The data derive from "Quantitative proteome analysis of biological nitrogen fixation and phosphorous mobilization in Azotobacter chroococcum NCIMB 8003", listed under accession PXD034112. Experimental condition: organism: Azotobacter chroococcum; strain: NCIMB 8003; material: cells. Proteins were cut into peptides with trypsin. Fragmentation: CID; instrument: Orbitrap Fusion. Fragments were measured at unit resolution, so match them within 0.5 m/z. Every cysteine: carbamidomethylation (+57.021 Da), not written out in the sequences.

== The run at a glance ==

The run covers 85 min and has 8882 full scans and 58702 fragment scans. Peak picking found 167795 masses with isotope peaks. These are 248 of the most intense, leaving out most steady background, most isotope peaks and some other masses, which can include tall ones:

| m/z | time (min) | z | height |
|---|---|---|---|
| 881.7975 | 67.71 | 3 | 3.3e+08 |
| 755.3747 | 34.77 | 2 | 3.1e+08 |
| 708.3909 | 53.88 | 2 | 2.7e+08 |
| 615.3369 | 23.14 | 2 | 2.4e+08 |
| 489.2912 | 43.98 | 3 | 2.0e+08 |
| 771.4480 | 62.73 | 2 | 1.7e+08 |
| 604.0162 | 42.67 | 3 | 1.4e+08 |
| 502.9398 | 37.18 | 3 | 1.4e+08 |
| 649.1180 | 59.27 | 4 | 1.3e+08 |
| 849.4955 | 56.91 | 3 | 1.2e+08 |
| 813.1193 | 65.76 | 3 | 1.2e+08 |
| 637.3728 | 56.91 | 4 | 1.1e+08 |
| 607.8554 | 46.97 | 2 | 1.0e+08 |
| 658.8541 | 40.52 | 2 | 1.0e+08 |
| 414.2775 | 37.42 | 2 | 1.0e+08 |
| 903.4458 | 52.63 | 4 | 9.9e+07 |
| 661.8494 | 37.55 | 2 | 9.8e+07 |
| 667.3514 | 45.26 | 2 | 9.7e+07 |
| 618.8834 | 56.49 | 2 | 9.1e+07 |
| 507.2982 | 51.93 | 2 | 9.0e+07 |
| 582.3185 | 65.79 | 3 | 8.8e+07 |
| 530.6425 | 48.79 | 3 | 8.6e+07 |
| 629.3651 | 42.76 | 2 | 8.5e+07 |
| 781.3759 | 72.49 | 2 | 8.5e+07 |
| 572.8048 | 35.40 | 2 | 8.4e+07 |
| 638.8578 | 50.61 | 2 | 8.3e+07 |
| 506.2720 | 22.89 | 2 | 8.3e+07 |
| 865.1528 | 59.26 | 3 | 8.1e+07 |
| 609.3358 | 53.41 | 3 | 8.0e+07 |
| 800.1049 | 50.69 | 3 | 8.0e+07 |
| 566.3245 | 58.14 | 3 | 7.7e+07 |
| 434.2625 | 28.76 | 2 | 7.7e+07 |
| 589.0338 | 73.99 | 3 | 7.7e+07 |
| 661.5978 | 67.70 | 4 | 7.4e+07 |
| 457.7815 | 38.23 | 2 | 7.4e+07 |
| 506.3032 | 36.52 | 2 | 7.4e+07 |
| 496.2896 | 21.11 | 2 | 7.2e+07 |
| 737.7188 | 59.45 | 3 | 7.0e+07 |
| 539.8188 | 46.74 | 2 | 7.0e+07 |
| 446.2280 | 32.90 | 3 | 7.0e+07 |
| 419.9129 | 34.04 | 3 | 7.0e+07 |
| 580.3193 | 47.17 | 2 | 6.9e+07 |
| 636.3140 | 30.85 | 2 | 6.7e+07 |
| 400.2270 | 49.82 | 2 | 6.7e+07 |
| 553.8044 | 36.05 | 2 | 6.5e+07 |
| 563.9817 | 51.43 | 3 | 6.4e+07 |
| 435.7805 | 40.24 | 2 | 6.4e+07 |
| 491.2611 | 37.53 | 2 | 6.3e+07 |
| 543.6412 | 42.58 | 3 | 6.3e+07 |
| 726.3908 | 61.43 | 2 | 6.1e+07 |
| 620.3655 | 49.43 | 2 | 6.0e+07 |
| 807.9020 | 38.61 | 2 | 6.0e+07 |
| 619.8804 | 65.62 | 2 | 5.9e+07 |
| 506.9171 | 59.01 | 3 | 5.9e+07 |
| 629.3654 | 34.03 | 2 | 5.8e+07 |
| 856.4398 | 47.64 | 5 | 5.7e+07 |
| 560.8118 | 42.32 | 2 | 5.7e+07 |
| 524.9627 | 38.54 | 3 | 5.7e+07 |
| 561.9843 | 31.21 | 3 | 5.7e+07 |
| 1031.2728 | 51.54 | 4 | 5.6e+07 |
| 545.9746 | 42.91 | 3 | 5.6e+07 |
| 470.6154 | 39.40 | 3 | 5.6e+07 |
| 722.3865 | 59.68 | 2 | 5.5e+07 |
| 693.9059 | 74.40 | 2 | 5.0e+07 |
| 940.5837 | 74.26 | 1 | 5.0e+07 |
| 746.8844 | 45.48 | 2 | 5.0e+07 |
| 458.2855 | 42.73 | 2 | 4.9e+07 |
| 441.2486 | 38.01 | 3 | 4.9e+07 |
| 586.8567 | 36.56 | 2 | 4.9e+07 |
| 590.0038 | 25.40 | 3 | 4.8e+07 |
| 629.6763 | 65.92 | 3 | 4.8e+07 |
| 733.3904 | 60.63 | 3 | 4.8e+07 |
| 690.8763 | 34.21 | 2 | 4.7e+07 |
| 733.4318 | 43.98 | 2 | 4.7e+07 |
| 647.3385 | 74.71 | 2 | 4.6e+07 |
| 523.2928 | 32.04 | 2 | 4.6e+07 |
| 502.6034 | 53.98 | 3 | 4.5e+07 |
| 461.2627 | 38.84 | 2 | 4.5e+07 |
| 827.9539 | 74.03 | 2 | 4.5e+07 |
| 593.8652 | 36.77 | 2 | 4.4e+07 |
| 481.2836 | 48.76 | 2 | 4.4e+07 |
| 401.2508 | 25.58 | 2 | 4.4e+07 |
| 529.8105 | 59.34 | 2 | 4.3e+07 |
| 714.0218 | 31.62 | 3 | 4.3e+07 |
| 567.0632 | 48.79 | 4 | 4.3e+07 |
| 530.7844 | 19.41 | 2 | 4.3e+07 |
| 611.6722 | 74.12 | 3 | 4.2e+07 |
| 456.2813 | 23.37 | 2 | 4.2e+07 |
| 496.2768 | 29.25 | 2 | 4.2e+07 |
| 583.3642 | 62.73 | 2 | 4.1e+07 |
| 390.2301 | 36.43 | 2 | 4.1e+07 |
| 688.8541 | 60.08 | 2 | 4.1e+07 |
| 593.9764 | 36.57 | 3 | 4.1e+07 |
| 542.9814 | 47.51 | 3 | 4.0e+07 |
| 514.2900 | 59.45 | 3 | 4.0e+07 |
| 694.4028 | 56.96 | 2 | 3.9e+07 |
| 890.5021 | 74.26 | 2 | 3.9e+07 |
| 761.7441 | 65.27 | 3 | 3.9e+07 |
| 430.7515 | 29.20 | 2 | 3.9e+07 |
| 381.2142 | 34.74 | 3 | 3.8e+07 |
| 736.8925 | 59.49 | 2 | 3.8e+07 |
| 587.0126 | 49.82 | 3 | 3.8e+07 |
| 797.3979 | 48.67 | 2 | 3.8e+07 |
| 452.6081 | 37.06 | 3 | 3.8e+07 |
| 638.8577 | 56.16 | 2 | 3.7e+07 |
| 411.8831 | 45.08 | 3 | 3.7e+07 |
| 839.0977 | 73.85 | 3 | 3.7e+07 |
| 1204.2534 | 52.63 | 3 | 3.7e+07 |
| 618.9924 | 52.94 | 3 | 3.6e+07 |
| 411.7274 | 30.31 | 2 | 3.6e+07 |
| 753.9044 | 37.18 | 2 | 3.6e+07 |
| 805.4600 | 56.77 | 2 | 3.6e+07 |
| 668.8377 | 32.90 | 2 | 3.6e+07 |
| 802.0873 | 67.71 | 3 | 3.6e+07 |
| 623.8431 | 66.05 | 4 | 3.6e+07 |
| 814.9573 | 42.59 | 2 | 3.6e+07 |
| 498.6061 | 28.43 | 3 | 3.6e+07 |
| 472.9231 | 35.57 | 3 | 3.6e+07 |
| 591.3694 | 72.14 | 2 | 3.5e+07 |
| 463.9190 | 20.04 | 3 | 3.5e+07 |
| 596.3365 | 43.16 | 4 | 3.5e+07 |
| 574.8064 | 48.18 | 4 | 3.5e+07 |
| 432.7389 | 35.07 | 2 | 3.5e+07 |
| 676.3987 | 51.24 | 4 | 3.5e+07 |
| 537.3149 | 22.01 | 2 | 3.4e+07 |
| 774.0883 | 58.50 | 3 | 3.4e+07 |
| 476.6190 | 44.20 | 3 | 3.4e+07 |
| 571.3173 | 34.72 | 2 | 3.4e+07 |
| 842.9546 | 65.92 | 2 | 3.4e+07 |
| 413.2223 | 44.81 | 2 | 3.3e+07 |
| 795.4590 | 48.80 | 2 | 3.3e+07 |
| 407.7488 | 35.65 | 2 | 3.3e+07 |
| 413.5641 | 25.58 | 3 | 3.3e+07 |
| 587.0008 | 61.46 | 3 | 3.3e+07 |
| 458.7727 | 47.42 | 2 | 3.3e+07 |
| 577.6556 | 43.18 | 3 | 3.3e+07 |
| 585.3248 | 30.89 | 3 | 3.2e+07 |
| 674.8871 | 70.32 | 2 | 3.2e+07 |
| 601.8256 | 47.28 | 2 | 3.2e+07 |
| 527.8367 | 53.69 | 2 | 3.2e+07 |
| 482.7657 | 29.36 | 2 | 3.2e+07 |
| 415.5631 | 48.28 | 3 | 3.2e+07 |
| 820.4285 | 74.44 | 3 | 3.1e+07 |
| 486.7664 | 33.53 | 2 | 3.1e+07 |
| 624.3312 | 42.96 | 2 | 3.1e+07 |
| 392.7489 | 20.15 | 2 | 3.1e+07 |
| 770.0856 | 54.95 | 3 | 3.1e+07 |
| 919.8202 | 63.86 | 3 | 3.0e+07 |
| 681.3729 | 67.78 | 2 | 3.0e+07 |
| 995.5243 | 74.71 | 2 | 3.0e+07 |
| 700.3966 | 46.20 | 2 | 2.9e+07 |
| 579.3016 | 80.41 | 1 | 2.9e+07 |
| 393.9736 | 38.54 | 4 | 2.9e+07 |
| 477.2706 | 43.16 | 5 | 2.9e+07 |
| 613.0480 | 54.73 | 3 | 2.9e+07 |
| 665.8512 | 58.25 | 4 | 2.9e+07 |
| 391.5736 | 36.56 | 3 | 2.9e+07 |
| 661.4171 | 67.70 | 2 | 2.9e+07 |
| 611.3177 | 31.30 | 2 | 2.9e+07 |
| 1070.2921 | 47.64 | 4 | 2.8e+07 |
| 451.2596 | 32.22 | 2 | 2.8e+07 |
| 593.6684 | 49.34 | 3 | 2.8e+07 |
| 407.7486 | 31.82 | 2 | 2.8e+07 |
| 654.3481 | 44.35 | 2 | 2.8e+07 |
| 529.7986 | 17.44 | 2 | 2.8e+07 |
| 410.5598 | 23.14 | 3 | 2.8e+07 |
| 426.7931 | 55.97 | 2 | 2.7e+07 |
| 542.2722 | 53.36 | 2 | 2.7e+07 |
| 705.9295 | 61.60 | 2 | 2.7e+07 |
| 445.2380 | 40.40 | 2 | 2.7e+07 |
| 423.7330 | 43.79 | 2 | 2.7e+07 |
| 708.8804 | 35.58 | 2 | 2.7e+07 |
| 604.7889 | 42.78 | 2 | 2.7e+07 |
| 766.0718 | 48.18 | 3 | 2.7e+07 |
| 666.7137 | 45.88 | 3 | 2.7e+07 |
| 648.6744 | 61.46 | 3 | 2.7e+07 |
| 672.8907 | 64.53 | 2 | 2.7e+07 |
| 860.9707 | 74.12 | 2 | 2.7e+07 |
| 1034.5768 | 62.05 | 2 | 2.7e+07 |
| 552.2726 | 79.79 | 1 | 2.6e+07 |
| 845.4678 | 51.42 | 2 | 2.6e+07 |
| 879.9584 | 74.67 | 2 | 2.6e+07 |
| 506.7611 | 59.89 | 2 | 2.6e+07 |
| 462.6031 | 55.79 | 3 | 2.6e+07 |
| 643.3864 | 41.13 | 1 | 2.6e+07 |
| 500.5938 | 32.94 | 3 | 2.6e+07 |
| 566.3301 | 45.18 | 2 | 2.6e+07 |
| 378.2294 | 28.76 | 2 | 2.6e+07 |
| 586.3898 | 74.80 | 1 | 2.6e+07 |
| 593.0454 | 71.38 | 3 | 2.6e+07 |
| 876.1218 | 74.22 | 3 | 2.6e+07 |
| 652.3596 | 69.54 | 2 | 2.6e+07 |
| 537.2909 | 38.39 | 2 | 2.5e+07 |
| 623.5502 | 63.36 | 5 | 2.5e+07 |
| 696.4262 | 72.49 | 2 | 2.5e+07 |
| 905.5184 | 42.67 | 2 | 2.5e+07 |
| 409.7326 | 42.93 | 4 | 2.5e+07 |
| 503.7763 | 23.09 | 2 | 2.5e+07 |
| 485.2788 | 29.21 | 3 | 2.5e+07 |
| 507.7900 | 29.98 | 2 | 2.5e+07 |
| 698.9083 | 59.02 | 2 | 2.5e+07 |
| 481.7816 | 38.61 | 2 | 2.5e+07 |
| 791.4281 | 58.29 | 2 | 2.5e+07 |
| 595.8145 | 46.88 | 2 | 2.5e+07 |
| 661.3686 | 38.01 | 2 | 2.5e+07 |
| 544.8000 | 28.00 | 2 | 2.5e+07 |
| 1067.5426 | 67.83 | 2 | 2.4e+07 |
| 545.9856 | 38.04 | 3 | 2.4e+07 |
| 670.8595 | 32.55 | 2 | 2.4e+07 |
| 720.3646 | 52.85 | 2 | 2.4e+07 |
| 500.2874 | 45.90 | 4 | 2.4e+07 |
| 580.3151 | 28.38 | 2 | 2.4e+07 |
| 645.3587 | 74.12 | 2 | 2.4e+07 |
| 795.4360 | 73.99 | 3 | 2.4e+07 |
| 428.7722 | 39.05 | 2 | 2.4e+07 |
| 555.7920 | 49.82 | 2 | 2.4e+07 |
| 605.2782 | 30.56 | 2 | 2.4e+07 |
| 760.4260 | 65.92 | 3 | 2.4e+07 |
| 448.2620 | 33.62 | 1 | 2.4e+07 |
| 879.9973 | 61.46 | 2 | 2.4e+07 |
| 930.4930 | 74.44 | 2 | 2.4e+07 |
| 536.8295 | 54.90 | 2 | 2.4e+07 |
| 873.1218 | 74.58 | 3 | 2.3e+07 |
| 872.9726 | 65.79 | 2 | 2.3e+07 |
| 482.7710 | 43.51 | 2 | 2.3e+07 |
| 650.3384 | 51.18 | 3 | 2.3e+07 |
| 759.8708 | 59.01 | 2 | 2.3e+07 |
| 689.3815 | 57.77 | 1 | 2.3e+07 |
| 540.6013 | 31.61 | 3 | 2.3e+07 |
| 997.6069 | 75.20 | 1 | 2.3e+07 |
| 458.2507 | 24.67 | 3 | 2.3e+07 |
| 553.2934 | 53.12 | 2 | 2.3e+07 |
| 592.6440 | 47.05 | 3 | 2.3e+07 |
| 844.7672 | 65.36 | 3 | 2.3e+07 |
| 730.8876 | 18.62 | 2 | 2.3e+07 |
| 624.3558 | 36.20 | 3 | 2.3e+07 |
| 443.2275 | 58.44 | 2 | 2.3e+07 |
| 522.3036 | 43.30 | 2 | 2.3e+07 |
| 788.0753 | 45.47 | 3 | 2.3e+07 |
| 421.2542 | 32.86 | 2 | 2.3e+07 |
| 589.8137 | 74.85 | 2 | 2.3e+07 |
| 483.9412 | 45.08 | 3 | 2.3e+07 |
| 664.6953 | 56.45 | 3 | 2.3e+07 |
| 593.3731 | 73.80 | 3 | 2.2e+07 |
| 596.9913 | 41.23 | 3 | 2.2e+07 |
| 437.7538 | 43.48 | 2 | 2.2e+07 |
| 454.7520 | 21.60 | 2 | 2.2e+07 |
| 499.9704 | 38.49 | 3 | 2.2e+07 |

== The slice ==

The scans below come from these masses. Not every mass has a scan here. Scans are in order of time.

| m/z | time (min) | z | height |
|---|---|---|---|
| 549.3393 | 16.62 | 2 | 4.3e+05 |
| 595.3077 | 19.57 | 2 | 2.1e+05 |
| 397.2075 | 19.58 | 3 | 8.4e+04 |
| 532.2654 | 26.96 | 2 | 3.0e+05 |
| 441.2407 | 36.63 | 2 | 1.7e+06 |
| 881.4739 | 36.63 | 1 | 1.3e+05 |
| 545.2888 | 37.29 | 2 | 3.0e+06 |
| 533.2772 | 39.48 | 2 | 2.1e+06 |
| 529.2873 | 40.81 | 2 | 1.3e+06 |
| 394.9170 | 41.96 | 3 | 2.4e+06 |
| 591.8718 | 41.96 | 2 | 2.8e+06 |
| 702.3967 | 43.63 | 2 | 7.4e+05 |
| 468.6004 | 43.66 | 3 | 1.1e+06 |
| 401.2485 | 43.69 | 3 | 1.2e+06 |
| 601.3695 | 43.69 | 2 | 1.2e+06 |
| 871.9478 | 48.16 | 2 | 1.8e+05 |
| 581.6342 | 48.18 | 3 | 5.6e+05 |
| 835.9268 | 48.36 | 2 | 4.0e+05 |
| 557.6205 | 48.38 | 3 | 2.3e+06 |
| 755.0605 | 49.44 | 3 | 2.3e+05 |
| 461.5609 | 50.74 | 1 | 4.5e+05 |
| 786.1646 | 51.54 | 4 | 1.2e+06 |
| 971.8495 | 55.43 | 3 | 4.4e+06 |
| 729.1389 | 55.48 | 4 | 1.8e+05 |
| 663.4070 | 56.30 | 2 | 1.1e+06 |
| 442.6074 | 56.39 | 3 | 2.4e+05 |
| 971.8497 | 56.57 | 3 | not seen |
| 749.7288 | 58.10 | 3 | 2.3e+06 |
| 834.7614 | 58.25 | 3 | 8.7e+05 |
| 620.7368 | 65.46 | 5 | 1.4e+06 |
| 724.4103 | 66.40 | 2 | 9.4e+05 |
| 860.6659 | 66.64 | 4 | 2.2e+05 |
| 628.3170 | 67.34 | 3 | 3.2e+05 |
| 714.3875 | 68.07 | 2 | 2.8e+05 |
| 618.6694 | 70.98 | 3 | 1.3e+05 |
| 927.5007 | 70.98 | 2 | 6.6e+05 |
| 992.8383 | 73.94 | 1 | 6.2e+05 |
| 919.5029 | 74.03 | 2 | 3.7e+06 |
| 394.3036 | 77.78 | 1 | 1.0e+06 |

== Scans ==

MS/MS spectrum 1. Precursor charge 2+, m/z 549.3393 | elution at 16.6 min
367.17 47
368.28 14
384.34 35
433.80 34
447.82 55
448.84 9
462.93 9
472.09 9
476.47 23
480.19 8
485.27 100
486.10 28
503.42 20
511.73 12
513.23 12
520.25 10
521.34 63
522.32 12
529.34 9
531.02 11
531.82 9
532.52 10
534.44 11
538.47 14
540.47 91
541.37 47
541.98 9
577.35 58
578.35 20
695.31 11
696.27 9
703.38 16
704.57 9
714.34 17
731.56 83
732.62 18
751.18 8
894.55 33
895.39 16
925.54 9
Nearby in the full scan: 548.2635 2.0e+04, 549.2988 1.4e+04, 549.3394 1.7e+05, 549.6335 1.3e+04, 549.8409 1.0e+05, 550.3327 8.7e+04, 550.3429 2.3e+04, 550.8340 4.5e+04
Peaks accounted for:
- y3, 367.17
- y4, 480.19
- y5, 577.35
- y6, 714.34
- b3, 384.34
- b4, 521.34
- b6, 731.56
- b7, 894.55
- b7^2, 447.82
- b8^2, 476.47
- b4-H2O, 503.42
- precursor-H2O^2, 540.47
- y3 isotope, 368.28
- b4 isotope, 522.32
- y5 isotope, 578.35
- b6 isotope, 732.62
- b7 isotope, 895.39
Sequence: RVKHPIYGK - 0.99

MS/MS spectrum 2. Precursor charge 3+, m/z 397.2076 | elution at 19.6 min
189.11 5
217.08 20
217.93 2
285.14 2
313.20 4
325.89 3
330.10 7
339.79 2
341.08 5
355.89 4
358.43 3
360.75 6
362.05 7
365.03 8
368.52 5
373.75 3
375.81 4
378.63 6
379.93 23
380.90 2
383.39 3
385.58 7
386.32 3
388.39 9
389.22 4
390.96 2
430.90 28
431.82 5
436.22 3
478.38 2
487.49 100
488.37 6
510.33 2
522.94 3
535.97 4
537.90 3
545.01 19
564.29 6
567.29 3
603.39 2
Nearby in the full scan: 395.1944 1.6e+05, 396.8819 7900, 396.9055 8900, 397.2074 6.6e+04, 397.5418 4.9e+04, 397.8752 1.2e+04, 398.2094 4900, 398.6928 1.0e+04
Peaks accounted for:
- y5, 603.39
- y6^2, 379.93
- y7^2, 430.90
- y8^2, 487.49
- y9^2, 545.01
- b2, 217.08
- b3, 330.10
- a2, 189.11
Sequence: TDLTRDQANR - 0.99

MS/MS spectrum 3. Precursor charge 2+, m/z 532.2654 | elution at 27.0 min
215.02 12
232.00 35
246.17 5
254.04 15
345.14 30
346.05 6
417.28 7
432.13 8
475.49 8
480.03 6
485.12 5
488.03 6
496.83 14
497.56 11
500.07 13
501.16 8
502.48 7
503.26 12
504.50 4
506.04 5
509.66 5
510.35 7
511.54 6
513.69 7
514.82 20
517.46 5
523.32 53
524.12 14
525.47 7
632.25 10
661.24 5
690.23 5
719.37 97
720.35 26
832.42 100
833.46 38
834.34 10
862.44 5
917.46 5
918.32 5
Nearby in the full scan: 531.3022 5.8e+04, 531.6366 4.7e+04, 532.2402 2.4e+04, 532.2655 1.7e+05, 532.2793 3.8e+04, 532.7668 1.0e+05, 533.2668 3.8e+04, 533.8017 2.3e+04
Peaks accounted for:
- y2, 246.17
- y4, 503.26
- y5, 632.25
- y6, 719.37
- y7, 832.42
- y8^2, 496.83
- b2, 232.00
- b3, 345.14
- b4, 432.13
- b6, 690.23
- b8, 917.46
- b2-NH3, 215.02
- precursor-H2O^2, 523.32
- y6 isotope, 720.35
- y7 isotope, 833.46
Sequence: ACLSEEQVK - 0.99

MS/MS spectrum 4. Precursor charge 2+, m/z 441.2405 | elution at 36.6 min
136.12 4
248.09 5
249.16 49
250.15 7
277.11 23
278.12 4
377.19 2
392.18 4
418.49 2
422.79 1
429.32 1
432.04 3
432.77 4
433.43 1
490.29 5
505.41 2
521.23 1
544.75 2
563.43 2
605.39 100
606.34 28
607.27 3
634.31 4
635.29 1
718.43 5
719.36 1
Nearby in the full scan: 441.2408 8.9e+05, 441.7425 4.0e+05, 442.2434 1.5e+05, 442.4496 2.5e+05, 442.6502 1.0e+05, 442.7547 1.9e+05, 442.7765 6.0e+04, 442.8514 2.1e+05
Peaks accounted for:
- y2, 248.09
- y3, 377.19
- y4, 490.29
- y5, 605.39
- y6, 718.43
- b2, 277.11
- b3, 392.18
- b5, 634.31
- a2, 249.16
- y5 isotope, 606.34
- b5 isotope, 635.29
- y6 isotope, 719.36
Sequence: YIDIETK - 0.99

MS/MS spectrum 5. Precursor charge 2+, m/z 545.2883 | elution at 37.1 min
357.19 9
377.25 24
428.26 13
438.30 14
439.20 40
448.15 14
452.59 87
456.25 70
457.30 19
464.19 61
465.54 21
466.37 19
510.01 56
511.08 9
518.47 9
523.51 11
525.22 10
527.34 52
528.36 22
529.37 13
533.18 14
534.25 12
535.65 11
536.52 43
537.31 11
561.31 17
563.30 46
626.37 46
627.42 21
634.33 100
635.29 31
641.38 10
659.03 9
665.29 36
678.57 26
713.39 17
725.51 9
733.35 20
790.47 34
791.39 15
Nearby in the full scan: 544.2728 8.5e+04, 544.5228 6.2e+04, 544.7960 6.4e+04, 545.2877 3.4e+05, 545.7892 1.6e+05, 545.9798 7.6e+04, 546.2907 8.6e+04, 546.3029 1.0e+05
Peaks accounted for:
- y3, 377.25
- y4, 464.19
- y5, 563.30
- y6, 634.33
- y7, 733.35
- y8, 790.47
- y9^2, 452.59
- y10^2, 510.01
- b4, 357.19
- b5, 456.25
- b6, 527.34
- b7, 626.37
- b8, 713.39
- b5-H2O, 438.30
- a5, 428.26
- precursor-H2O^2, 536.52
- b5 isotope, 457.30
- b6 isotope, 528.36
- b7 isotope, 627.42
- y6 isotope, 635.29
- y8 isotope, 791.39
Sequence: ADIGVAVSSDR - 0.99

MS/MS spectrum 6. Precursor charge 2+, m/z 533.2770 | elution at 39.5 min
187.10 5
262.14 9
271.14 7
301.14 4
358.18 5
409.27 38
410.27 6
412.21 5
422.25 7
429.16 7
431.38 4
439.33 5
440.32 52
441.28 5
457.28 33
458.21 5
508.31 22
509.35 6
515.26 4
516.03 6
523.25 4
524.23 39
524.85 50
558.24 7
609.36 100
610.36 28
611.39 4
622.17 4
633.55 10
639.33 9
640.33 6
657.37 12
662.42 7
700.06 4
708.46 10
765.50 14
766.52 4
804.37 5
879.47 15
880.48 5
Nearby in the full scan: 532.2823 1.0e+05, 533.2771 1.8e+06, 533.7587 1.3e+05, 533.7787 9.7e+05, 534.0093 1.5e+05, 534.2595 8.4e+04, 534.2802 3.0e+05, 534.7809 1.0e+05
Peaks accounted for:
- y2, 262.14
- y3, 409.27
- y4, 508.31
- y5, 609.36
- y6, 708.46
- y7, 765.50
- y8, 879.47
- y8^2, 440.32
- b2, 187.10
- b3, 301.14
- b4, 358.18
- b5, 457.28
- b6, 558.24
- b7, 657.37
- b8, 804.37
- b5-H2O, 439.33
- b7-H2O, 639.33
- precursor-H2O^2, 524.23
- y3 isotope, 410.27
- b5 isotope, 458.21
- y4 isotope, 509.35
- y5 isotope, 610.36
- y7 isotope, 766.52
- y8 isotope, 880.48
Sequence: GENGVTVFSR - 0.99

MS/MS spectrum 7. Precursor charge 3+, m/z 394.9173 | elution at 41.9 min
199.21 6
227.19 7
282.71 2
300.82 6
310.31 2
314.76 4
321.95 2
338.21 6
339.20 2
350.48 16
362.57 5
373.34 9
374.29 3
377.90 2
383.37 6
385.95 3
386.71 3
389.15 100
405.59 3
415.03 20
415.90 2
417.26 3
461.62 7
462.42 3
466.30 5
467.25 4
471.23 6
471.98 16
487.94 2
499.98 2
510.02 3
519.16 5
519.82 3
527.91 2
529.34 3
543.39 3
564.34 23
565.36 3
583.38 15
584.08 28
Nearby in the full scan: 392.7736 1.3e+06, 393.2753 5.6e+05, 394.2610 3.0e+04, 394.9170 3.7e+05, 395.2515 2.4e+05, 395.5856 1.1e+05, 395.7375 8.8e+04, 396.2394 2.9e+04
Peaks accounted for:
- y6^2, 350.48
- y7^2, 415.03
- b5, 583.38
- precursor-H2O^3, 389.15
Sequence: QLIEVSRLPK - 0.99

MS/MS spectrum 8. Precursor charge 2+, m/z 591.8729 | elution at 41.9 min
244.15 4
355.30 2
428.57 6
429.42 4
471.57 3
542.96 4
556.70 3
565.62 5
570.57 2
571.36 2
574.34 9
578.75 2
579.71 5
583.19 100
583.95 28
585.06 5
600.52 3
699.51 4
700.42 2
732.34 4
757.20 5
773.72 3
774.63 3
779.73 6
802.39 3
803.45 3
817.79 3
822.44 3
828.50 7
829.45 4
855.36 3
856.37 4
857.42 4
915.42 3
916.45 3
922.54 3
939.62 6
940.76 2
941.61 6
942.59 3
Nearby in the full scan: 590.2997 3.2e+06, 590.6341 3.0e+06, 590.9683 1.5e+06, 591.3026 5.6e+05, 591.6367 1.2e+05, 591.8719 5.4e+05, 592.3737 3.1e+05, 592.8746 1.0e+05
Peaks accounted for:
- y2, 244.15
- y5, 600.52
- y6, 699.51
- y7, 828.50
- y8, 941.61
- b3, 355.30
- b8, 939.62
- b8-NH3, 922.54
- precursor-H2O^2, 583.19
- y6 isotope, 700.42
- y7 isotope, 829.45
- b8 isotope, 940.76
- y8 isotope, 942.59
Sequence: QLIEVSRLPK - 0.99

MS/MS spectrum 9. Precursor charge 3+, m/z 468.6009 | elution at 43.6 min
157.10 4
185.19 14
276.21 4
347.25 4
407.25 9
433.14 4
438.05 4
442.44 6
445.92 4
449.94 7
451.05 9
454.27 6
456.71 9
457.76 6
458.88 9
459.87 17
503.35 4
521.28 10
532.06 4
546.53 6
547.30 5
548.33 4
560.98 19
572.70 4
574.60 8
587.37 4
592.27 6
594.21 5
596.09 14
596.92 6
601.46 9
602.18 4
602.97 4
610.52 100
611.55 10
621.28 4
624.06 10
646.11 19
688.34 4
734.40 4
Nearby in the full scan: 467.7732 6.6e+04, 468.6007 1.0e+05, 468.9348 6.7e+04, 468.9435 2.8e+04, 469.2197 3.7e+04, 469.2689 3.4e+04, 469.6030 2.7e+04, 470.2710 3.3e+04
Peaks accounted for:
- y2, 276.21
- y3, 407.25
- y4, 521.28
- y5, 592.27
- y10^2, 560.98
- y11^2, 610.52
- y12^2, 646.11
- b2, 185.19
- b9^2, 442.44
- y11-H2O^2, 601.46
Sequence: LAVDKALTANMTR - 0.99

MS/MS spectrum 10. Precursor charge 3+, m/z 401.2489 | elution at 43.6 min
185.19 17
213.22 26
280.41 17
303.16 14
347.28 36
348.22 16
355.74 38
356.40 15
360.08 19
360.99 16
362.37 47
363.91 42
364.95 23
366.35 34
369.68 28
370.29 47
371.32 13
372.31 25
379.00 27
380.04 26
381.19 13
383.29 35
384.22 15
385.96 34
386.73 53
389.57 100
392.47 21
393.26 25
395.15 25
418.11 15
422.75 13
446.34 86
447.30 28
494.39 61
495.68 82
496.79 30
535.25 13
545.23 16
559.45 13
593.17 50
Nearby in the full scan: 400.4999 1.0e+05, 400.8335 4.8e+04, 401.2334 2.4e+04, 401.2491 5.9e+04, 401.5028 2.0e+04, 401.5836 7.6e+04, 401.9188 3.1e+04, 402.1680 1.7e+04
Peaks accounted for:
- y3, 347.28
- y4, 446.34
- y5, 559.45
- y5^2, 280.41
- b3, 370.29
- b7^2, 379.00
- b3 isotope, 371.32
- y4 isotope, 447.30
Sequence: QKIADSLVKLS - 0.95

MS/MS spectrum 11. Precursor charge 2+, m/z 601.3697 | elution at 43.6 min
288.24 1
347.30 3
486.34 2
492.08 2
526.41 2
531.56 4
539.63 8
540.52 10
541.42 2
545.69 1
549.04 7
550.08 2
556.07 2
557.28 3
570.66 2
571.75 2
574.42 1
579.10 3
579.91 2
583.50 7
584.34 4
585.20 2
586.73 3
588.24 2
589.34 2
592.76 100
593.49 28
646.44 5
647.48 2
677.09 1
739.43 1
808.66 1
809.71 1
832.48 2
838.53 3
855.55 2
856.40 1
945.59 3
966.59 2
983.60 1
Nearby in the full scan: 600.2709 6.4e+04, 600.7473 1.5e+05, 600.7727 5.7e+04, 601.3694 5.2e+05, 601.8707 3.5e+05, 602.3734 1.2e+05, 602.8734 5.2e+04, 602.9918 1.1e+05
Peaks accounted for:
- y3, 347.30
- y6, 646.44
- y8, 832.48
- y9, 945.59
- b8, 855.55
- b9, 983.60
- b8-NH3, 838.53
- b10-NH3^2, 540.52
- precursor-H2O^2, 592.76
- y6 isotope, 647.48
- b8 isotope, 856.40
Sequence: QKIADSLVKLS - 0.99

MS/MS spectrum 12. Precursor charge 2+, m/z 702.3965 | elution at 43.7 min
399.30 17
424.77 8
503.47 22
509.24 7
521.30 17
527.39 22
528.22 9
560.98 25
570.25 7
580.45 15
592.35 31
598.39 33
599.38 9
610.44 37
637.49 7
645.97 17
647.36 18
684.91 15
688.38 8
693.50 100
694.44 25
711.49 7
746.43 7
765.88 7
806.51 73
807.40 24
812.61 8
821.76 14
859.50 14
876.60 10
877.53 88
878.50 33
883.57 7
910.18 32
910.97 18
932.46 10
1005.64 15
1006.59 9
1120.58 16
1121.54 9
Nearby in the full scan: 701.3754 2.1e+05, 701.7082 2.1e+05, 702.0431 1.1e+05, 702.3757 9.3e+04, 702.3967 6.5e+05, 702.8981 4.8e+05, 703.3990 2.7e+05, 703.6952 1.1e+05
Same neutral mass as scan 9, in a different charge state and at about the same time. Recurring here: scan 9's y4, y5, y10^2, y11^2 and y12^2.
Peaks accounted for:
- y4, 521.30
- y5, 592.35
- y7, 806.51
- y8, 877.53
- y9, 1005.64
- y9^2, 503.47
- y10, 1120.58
- y10^2, 560.98
- y11^2, 610.44
- y12^2, 645.97
- b4, 399.30
- b5, 527.39
- b6, 598.39
- b7, 711.49
- b8, 812.61
- b9, 883.57
- y8-H2O, 859.50
- b5-H2O, 509.24
- b6-H2O, 580.45
- b5 isotope, 528.22
- b6 isotope, 599.38
- y7 isotope, 807.40
- y8 isotope, 878.50
- y9 isotope, 1006.59
- y10 isotope, 1121.54
Sequence: LAVDKALTANMTR - 0.99

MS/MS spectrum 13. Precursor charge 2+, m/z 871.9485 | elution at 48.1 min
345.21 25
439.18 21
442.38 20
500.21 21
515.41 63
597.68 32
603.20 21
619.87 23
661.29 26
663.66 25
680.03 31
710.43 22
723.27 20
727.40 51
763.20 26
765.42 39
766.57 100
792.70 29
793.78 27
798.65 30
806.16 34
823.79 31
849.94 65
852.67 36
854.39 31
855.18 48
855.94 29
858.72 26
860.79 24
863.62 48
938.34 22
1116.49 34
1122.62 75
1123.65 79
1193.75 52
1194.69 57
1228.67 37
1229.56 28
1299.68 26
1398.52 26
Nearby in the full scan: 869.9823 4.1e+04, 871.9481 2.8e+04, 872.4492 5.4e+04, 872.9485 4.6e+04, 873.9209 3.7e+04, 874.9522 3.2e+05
Peaks accounted for:
- y3, 345.21
- y5, 515.41
- y7, 765.42
- y11, 1122.62
- y12, 1193.75
- y12^2, 597.68
- y14^2, 727.40
- y15^2, 763.20
- b12, 1228.67
- b13, 1299.68
- b6-H2O, 603.20
- b7-NH3, 661.29
- b12 isotope, 1229.56
Sequence: AFAEMAGGNEHLAVAVR - 0.99

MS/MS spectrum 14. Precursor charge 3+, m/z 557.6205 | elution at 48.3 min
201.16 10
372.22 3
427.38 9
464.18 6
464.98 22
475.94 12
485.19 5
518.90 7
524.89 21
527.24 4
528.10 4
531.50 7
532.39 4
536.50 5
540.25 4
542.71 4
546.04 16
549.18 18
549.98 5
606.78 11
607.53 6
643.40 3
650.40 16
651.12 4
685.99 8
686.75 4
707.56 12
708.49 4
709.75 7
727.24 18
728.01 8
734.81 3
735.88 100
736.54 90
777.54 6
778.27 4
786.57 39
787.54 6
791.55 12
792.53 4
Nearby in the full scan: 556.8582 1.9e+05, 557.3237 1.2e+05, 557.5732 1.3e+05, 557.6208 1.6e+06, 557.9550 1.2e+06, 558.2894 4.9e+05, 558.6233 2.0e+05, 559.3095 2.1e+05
Peaks accounted for:
- y8^2, 427.38
- y9^2, 475.94
- y10^2, 549.18
- y11^2, 606.78
- y12^2, 650.40
- y13^2, 707.56
- y14^2, 735.88
- y15^2, 786.57
- y15^3, 524.89
- b2, 201.16
- b4, 372.22
Sequence: VTGNSDFPHINLGSGR - 0.99

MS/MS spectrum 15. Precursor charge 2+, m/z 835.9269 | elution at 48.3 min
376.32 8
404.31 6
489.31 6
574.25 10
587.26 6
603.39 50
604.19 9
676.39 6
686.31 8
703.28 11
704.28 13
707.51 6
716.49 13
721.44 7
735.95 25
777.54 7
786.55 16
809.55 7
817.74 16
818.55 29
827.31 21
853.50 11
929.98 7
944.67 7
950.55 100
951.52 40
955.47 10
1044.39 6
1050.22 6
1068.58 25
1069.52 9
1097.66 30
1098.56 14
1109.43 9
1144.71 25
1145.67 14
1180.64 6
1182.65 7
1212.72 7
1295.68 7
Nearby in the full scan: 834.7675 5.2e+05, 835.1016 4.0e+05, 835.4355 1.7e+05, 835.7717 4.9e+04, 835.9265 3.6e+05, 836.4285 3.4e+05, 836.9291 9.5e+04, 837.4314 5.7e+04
The same neutral mass as scan 14, at another charge and at about the same time. Recurring here: scan 14's y13^2, y14^2 and y15^2.
Peaks accounted for:
- y4, 376.32
- y5, 489.31
- y6, 603.39
- y7, 716.49
- y8, 853.50
- y9, 950.55
- y10, 1097.66
- y11, 1212.72
- y13^2, 707.51
- y14^2, 735.95
- y15^2, 786.55
- b6, 574.25
- b7, 721.44
- b8, 818.55
- b9, 955.47
- b10, 1068.58
- b11, 1182.65
- b12, 1295.68
- y15-H2O^2, 777.54
- b7-H2O, 703.28
- b7-NH3, 704.28
- precursor-H2O^2, 827.31
- y9 isotope, 951.52
- b10 isotope, 1069.52
- y10 isotope, 1098.56
Sequence: VTGNSDFPHINLGSGR - 0.99

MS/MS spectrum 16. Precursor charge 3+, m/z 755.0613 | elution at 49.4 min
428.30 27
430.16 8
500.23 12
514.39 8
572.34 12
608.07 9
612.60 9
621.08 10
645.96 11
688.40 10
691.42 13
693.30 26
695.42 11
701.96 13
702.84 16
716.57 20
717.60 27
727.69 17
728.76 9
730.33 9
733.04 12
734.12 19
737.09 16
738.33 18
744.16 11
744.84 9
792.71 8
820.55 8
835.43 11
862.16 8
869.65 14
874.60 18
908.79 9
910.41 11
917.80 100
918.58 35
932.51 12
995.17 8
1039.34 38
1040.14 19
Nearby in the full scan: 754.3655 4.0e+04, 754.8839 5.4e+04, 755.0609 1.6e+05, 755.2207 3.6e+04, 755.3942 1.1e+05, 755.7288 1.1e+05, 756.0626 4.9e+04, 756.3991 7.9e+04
Peaks accounted for:
- y4, 428.30
- y6, 688.40
- y8, 874.60
- y17^2, 917.80
- y19^2, 1039.34
- y19^3, 693.30
- b4, 430.16
- b12^2, 645.96
- b13^2, 695.42
- b16^2, 862.16
Sequence: SVDQPVQTGYKSVDAM(ox)IPVGR - 0.90

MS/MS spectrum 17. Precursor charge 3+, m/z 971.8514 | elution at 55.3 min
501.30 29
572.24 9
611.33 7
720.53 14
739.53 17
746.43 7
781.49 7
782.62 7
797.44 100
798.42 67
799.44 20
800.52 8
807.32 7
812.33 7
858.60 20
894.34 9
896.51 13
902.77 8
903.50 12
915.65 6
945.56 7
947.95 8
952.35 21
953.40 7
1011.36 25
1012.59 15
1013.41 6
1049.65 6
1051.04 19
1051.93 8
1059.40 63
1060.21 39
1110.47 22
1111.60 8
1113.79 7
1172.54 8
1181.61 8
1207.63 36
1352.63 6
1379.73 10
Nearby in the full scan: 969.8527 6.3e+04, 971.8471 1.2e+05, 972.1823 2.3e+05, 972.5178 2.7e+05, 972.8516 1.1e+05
Peaks accounted for:
- y4, 501.30
- y5, 572.24
- y7, 797.44
- y8, 896.51
- y10, 1110.47
- y11, 1181.61
- y13, 1352.63
- b16^2, 781.49
- b19^2, 902.77
- b20^2, 952.35
- b22^2, 1059.40
- b7 or y15-NH3^2, 739.53
- y10 isotope, 1111.60
Sequence: KPAVEDVPVLEGQGAAGNAVDVPQAPEQK - 0.90

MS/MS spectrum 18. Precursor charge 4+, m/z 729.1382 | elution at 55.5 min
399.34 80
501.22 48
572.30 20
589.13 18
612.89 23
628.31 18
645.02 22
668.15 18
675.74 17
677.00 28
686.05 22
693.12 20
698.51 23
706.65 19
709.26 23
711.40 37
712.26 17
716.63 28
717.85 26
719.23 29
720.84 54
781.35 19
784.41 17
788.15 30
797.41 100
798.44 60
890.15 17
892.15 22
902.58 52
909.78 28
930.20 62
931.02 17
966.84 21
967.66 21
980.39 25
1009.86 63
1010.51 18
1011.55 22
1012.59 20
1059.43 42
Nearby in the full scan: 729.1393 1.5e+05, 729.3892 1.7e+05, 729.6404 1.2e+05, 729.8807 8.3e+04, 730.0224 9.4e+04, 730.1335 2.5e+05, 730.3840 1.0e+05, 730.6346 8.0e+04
The same neutral mass as scan 17, at another charge and at about the same time. Recurring here: scan 17's b16^2, b19^2, b22^2, y4, y5 and y7.
Peaks accounted for:
- y4, 501.22
- y5, 572.30
- y7, 797.41
- y7^2, 399.34
- y9, 1011.55
- y13^2, 677.00
- b16^2, 781.35
- b19^2, 902.58
- b21^2, 1009.86
- b22^2, 1059.43
- y7 isotope, 798.44
Sequence: KPAVEDVPVLEGQGAAGNAVDVPQAPEQK - 0.90

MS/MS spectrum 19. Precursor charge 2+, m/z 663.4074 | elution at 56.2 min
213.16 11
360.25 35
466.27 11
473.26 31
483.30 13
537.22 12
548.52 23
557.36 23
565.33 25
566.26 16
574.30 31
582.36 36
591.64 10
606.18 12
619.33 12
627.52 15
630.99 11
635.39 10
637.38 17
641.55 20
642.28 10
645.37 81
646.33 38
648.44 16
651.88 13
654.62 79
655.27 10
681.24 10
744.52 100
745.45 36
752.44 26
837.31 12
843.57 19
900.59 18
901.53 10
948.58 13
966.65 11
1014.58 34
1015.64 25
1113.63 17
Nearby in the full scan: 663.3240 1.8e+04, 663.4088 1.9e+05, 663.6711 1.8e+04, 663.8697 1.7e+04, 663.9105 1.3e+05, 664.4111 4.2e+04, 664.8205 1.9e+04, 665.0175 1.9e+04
Peaks accounted for:
- y3, 360.25
- y4, 473.26
- y5, 574.30
- y6, 645.37
- y7, 744.52
- y8, 843.57
- y9, 900.59
- y10, 1014.58
- y11, 1113.63
- b2, 213.16
- b5, 483.30
- b6, 582.36
- b8, 752.44
- b10, 966.65
- y11-H2O^2, 548.52
- b5-NH3, 466.27
- b6-NH3, 565.33
- b10-H2O, 948.58
- y11^2 or y5-NH3, 557.36
- precursor-H2O^2, 654.62
- y6 isotope, 646.33
- y7 isotope, 745.45
- y9 isotope, 901.53
- y10 isotope, 1015.64
Sequence: VLVNGVVATLGQR - 0.99

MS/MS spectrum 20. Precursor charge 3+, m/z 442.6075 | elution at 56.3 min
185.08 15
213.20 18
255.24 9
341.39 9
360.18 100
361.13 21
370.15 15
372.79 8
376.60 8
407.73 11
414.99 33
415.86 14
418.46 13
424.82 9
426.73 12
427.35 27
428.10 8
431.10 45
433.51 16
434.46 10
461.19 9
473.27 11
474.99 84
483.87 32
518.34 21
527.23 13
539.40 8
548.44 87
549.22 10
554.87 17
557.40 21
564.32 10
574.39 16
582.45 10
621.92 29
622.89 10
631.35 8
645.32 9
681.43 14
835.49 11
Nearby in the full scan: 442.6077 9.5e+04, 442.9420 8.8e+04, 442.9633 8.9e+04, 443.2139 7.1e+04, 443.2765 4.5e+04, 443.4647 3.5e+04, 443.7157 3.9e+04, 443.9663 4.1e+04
The same neutral mass as scan 19, in a different charge state and at about the same time. The peaks in common include that scan's b2, b6, y3, y4, y5 and y6.
Peaks accounted for:
- y3, 360.18
- y4, 473.27
- y5, 574.39
- y6, 645.32
- y7^2, 372.79
- b2, 213.20
- b6, 582.45
- b7, 681.43
- b7^2, 341.39
- b8^2, 376.60
- b9^2, 427.35
- b10^2, 483.87
- y11-H2O^2, 548.44
- b6-H2O, 564.32
- b9-H2O, 835.49
- b9-H2O^2, 418.46
- b10-H2O^2, 474.99
- y11^2 or y5-NH3, 557.40
- y3 isotope, 361.13
Sequence: VLVNGVVATLGQR - 0.99

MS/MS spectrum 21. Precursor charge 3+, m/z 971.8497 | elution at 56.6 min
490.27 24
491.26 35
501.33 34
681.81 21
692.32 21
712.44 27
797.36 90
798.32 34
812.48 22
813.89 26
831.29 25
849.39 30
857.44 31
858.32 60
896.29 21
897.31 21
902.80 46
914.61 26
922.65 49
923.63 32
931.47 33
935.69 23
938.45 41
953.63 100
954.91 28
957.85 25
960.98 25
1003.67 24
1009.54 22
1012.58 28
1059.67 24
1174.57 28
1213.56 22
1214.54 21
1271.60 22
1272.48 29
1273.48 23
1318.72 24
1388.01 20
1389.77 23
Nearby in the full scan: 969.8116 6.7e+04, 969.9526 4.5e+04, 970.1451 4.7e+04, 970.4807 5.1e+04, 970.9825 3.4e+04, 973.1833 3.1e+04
The same neutral mass as scan 18, in a different charge state. Recurring here: scan 18's b19^2, b21^2, y4 and y7.
Peaks accounted for:
- y4, 501.33
- y7, 797.36
- y8, 896.29
- y14^2, 712.44
- b9, 935.69
- b13^2, 681.81
- b19^2, 902.80
- b21^2, 1009.54
- y7 isotope, 798.32
Sequence: KPAVEDVPVLEGQGAAGNAVDVPQAPEQK - 0.90

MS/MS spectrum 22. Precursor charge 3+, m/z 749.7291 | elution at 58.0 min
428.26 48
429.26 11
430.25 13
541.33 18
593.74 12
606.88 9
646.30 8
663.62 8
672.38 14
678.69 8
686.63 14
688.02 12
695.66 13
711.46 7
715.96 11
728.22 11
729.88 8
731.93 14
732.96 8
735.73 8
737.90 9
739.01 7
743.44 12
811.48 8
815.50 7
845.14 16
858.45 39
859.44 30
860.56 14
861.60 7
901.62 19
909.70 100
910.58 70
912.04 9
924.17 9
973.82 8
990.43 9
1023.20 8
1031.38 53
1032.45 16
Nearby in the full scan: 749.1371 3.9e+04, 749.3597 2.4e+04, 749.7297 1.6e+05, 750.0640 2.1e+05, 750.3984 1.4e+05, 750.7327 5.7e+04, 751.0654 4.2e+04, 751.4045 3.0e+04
Relative to scan 16, this peptide measures about 16.00 Da lighter. Shared peaks include scan 16's b4, b12^2, b13^2 and y4. Moved by the same mass, divided by the ion's charge: that scan's y6 to 672.38, y8 to 858.45, y17^2 to 909.70, y19^2 to 1031.38.
Peaks accounted for:
- y4, 428.26
- y5, 541.33
- y6, 672.38
- y7, 743.44
- y8, 858.45
- y15^2, 811.48
- y17^2, 909.70
- y17^3, 606.88
- y18^2, 973.82
- y19^2, 1031.38
- b4, 430.25
- b12^2, 646.30
- b13^2, 695.66
- b16-H2O^2, 845.14
- b17-H2O^2, 901.62
- y19^3 or y13-H2O^2, 688.02
- y4 isotope, 429.26
Sequence: SVDQPVQTGYKSVDAMIPVGR - 0.99

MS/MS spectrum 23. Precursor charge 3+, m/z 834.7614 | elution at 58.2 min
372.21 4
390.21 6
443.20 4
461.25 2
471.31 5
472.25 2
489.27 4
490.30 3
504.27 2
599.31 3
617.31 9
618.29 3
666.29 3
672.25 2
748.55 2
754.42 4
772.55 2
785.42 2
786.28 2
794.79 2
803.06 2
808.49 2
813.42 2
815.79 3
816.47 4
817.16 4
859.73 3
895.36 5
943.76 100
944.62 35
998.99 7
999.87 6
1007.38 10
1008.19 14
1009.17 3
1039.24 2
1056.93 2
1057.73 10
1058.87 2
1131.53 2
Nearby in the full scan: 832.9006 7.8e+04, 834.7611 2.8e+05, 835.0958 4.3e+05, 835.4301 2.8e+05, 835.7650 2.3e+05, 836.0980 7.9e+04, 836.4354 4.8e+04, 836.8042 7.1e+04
Peaks accounted for:
- y18^2, 859.73
- y20^2, 943.76
- y21^2, 1007.38
- y22^2, 1056.93
- b3, 390.21
- b4, 489.27
- b5, 617.31
- b7, 785.42
- b3-H2O, 372.21
- b4-H2O, 471.31
- b5-H2O, 599.31
- b5 isotope, 618.29
Sequence: ELFVQPASGDAGTAVGAAAYVSHQR - 0.90

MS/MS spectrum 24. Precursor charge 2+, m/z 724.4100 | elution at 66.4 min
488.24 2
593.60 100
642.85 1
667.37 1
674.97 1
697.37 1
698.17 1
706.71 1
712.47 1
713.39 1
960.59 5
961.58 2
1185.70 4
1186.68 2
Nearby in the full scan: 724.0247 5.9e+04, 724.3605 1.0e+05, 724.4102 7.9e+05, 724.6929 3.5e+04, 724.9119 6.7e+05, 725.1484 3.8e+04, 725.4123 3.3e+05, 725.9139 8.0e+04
Peaks accounted for:
- y8, 960.59
- y11, 1185.70
- y11^2, 593.60
- b5, 488.24
- y8 isotope, 961.58
- y11 isotope, 1186.68
Sequence: VYPGAPYELVLAR - 0.90

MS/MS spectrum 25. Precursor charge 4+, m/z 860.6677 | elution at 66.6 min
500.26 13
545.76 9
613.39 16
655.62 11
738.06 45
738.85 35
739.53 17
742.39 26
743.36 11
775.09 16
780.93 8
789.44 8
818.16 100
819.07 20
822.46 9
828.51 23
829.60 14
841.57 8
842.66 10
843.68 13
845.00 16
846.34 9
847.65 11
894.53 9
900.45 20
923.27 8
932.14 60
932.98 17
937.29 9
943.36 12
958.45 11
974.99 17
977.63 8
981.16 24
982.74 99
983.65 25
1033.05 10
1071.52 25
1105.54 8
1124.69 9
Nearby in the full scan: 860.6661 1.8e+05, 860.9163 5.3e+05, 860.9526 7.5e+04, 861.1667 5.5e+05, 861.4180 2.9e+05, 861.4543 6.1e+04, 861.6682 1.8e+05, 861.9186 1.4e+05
Peaks accounted for:
- y13^2, 738.06
- y14^2, 818.16
- y16^2, 932.14
- y17^2, 982.74
- y17^3, 655.62
- y20^2, 1124.69
- y24^3, 900.45
- y26^3, 981.16
- y29^3, 1071.52
- b5, 500.26
- b6, 613.39
- b7, 742.39
- b9, 958.45
- b10, 1105.54
- b15^2, 789.44
- b16-H2O^2, 845.00
- b7 isotope, 743.36
Sequence: VEDGVLESEFSGNLTEVCPTGVFTDKTHSER - 0.90

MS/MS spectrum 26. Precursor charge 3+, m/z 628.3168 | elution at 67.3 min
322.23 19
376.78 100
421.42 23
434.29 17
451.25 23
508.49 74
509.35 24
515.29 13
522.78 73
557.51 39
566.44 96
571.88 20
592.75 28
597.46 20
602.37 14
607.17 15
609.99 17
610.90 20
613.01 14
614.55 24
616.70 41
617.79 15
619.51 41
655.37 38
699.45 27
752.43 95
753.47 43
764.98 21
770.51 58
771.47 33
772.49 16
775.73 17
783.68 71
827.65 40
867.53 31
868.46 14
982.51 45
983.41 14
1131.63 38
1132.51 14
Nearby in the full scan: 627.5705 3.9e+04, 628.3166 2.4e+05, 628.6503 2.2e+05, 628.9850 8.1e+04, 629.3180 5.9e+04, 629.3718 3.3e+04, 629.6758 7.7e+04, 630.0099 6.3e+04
Peaks accounted for:
- y2, 322.23
- y3, 421.42
- y4, 508.49
- y5, 655.37
- y6, 752.43
- y7, 867.53
- y7^2, 434.29
- y8, 982.51
- y9^2, 557.51
- y10^2, 592.75
- y14^2, 827.65
- b4, 515.29
- b6, 699.45
- b7, 770.51
- b8^2, 451.25
- b10, 1131.63
- b10^2, 566.44
- y4 isotope, 509.35
- y6 isotope, 753.47
- b7 isotope, 771.47
- y7 isotope, 868.46
- y8 isotope, 983.41
- b10 isotope, 1132.51
Sequence: TQERLAAMDDPFSVFR - 0.99

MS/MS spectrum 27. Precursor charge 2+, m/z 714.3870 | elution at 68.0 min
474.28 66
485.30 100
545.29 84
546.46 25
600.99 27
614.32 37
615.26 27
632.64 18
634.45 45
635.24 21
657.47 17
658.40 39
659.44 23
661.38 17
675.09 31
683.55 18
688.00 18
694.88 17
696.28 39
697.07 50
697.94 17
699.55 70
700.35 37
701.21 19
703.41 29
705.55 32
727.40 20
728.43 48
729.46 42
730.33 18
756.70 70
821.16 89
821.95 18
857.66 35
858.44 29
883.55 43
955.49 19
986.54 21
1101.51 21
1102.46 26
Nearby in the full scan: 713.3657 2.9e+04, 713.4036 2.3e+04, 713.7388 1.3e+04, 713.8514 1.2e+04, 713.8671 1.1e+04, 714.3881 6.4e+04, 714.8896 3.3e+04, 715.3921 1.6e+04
Peaks accounted for:
- y4, 474.28
- y5, 545.29
- y6, 658.40
- y7, 729.46
- y8, 857.66
- y9, 986.54
- y10, 1101.51
- y11^2, 600.99
- y12^2, 657.47
- b9, 883.55
- precursor-H2O^2, 705.55
- y5 isotope, 546.46
- y7 isotope, 730.33
Sequence: GGLVDEQALADALR - 0.99

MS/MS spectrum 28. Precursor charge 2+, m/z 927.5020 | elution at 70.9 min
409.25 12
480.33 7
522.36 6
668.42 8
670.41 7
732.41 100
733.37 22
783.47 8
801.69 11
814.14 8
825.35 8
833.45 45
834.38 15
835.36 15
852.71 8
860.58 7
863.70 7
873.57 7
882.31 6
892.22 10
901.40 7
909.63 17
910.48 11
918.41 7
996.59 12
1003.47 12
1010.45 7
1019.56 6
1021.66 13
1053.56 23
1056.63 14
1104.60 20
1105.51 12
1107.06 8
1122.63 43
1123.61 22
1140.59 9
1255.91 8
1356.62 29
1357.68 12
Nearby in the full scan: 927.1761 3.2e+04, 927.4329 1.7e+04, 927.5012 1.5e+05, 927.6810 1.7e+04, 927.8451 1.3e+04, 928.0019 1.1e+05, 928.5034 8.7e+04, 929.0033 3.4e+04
Peaks accounted for:
- y3, 409.25
- y4, 522.36
- y6, 732.41
- y7, 833.45
- y8, 996.59
- y9, 1053.56
- y10, 1140.59
- y12, 1356.62
- y16^2, 892.22
- b10, 1021.66
- b11, 1122.63
- b5-H2O, 480.33
- b8-H2O, 783.47
- b10-H2O, 1003.47
- b11-H2O, 1104.60
- y6 isotope, 733.37
- y7 isotope, 834.38
- b11-H2O isotope, 1105.51
- y12 isotope, 1357.68
Sequence: AIISLTDSGYTPLIM(ox)SR - 0.99

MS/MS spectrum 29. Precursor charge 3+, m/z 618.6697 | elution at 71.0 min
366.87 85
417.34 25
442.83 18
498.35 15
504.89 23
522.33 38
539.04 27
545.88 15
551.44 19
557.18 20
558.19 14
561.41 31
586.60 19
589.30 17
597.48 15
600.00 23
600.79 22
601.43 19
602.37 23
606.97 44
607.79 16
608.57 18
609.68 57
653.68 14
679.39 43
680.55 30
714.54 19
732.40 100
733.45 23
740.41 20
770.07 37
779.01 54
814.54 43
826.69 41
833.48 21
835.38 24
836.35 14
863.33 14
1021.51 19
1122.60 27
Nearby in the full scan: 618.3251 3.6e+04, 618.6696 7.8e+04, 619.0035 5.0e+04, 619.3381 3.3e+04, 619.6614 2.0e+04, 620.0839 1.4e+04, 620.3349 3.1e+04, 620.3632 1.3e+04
The same neutral mass as scan 28, in a different charge state and at about the same time. Shared peaks include scan 28's b10, b11, y4, y6 and y7.
Peaks accounted for:
- y4, 522.33
- y6, 732.40
- y6^2, 366.87
- y7, 833.48
- y7^2, 417.34
- y14^2, 779.01
- y15^2, 835.38
- b5, 498.35
- b10, 1021.51
- b11, 1122.60
- b12-H2O^2, 601.43
- y6 isotope, 733.45
Sequence: AIISLTDSGYTPLIM(ox)SR - 0.90

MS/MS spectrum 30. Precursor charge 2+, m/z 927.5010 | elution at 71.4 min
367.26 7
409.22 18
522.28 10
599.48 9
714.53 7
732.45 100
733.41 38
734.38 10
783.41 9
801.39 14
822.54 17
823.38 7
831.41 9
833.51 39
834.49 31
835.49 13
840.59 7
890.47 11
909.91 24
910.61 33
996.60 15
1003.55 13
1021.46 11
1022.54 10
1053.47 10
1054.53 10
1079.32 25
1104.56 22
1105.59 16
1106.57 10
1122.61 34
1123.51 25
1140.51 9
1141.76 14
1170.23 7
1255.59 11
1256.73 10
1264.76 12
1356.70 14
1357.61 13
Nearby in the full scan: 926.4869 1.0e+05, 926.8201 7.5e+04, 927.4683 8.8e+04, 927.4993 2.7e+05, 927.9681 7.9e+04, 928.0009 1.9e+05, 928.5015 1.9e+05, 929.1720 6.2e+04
The same neutral mass as scan 29, in a different charge state and at about the same time. Shared peaks include scan 29's b10, b11, y4, y6 and y7.
Peaks accounted for:
- y3, 409.22
- y4, 522.28
- y6, 732.45
- y7, 833.51
- y8, 996.60
- y9, 1053.47
- y10, 1140.51
- y11, 1255.59
- y12, 1356.70
- b6, 599.48
- b7, 714.53
- b8, 801.39
- b10, 1021.46
- b11, 1122.61
- b4-H2O, 367.26
- b8-H2O, 783.41
- b9-H2O, 840.59
- b10-H2O, 1003.55
- b11-H2O, 1104.56
- y6 isotope, 733.41
- b11-H2O isotope, 1105.59
- b11 isotope, 1123.51
- y11 isotope, 1256.73
- y12 isotope, 1357.61
Sequence: AIISLTDSGYTPLIM(ox)SR - 0.99

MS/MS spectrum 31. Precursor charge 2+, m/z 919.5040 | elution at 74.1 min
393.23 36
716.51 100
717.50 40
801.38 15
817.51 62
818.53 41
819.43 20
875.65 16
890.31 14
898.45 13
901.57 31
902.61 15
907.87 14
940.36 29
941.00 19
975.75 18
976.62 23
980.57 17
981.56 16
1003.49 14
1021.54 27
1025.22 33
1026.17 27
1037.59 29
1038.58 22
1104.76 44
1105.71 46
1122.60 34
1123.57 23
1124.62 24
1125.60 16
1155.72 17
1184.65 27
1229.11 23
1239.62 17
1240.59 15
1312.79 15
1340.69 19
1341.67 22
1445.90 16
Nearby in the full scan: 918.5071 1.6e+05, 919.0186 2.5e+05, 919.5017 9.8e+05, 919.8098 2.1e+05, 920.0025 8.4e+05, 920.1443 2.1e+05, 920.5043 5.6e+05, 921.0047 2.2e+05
Compared with scan 29, the neutral mass is about 15.99 Da lighter. The peaks in common include that scan's b10 and b11. Shifted by that mass: scan 29's y6 to 716.51, y7 to 817.51.
Peaks accounted for:
- y3, 393.23
- y6, 716.51
- y7, 817.51
- y8, 980.57
- y9, 1037.59
- y10, 1124.62
- y11, 1239.62
- y12, 1340.69
- b8, 801.38
- b10, 1021.54
- b11, 1122.60
- b14, 1445.90
- b10-H2O, 1003.49
- y6 isotope, 717.50
- y7 isotope, 818.53
- y9 isotope, 1038.58
- b11 isotope, 1123.57
- y10 isotope, 1125.60
- y11 isotope, 1240.59
Sequence: AIISLTDSGYTPLIMSR - 0.99

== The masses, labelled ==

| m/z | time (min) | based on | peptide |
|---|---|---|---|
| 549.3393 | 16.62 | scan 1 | RVKHPIYGK |
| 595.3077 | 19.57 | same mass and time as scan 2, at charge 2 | TDLTRDQANR |
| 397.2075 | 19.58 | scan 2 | TDLTRDQANR |
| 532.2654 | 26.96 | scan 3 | ACLSEEQVK |
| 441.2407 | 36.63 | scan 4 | YIDIETK |
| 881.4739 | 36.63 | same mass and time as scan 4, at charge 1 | YIDIETK |
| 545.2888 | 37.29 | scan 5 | ADIGVAVSSDR |
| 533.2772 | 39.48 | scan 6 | GENGVTVFSR |
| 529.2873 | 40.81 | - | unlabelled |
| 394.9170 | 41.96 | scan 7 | QLIEVSRLPK |
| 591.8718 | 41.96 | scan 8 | QLIEVSRLPK |
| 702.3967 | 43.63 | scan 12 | LAVDKALTANMTR |
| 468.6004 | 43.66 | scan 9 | LAVDKALTANMTR |
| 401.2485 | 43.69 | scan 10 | QKIADSLVKLS |
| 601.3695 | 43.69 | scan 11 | QKIADSLVKLS |
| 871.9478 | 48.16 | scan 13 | AFAEMAGGNEHLAVAVR |
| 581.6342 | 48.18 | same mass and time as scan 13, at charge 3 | AFAEMAGGNEHLAVAVR |
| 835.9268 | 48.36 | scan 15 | VTGNSDFPHINLGSGR |
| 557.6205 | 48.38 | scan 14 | VTGNSDFPHINLGSGR |
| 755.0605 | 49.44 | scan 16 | SVDQPVQTGYKSVDAM(ox)IPVGR |
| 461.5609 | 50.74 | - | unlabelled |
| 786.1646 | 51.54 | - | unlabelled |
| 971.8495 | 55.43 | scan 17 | KPAVEDVPVLEGQGAAGNAVDVPQAPEQK |
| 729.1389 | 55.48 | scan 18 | KPAVEDVPVLEGQGAAGNAVDVPQAPEQK |
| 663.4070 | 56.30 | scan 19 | VLVNGVVATLGQR |
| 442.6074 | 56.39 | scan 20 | VLVNGVVATLGQR |
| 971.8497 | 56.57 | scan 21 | KPAVEDVPVLEGQGAAGNAVDVPQAPEQK |
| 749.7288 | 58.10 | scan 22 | SVDQPVQTGYKSVDAMIPVGR |
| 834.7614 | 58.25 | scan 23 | ELFVQPASGDAGTAVGAAAYVSHQR |
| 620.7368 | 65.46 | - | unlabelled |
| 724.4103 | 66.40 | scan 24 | VYPGAPYELVLAR |
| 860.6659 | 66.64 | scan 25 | VEDGVLESEFSGNLTEVCPTGVFTDKTHSER |
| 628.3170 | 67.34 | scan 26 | TQERLAAMDDPFSVFR |
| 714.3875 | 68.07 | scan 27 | GGLVDEQALADALR |
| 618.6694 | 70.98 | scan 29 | AIISLTDSGYTPLIM(ox)SR |
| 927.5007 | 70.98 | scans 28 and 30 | AIISLTDSGYTPLIM(ox)SR |
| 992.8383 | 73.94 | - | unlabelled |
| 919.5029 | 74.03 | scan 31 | AIISLTDSGYTPLIMSR |
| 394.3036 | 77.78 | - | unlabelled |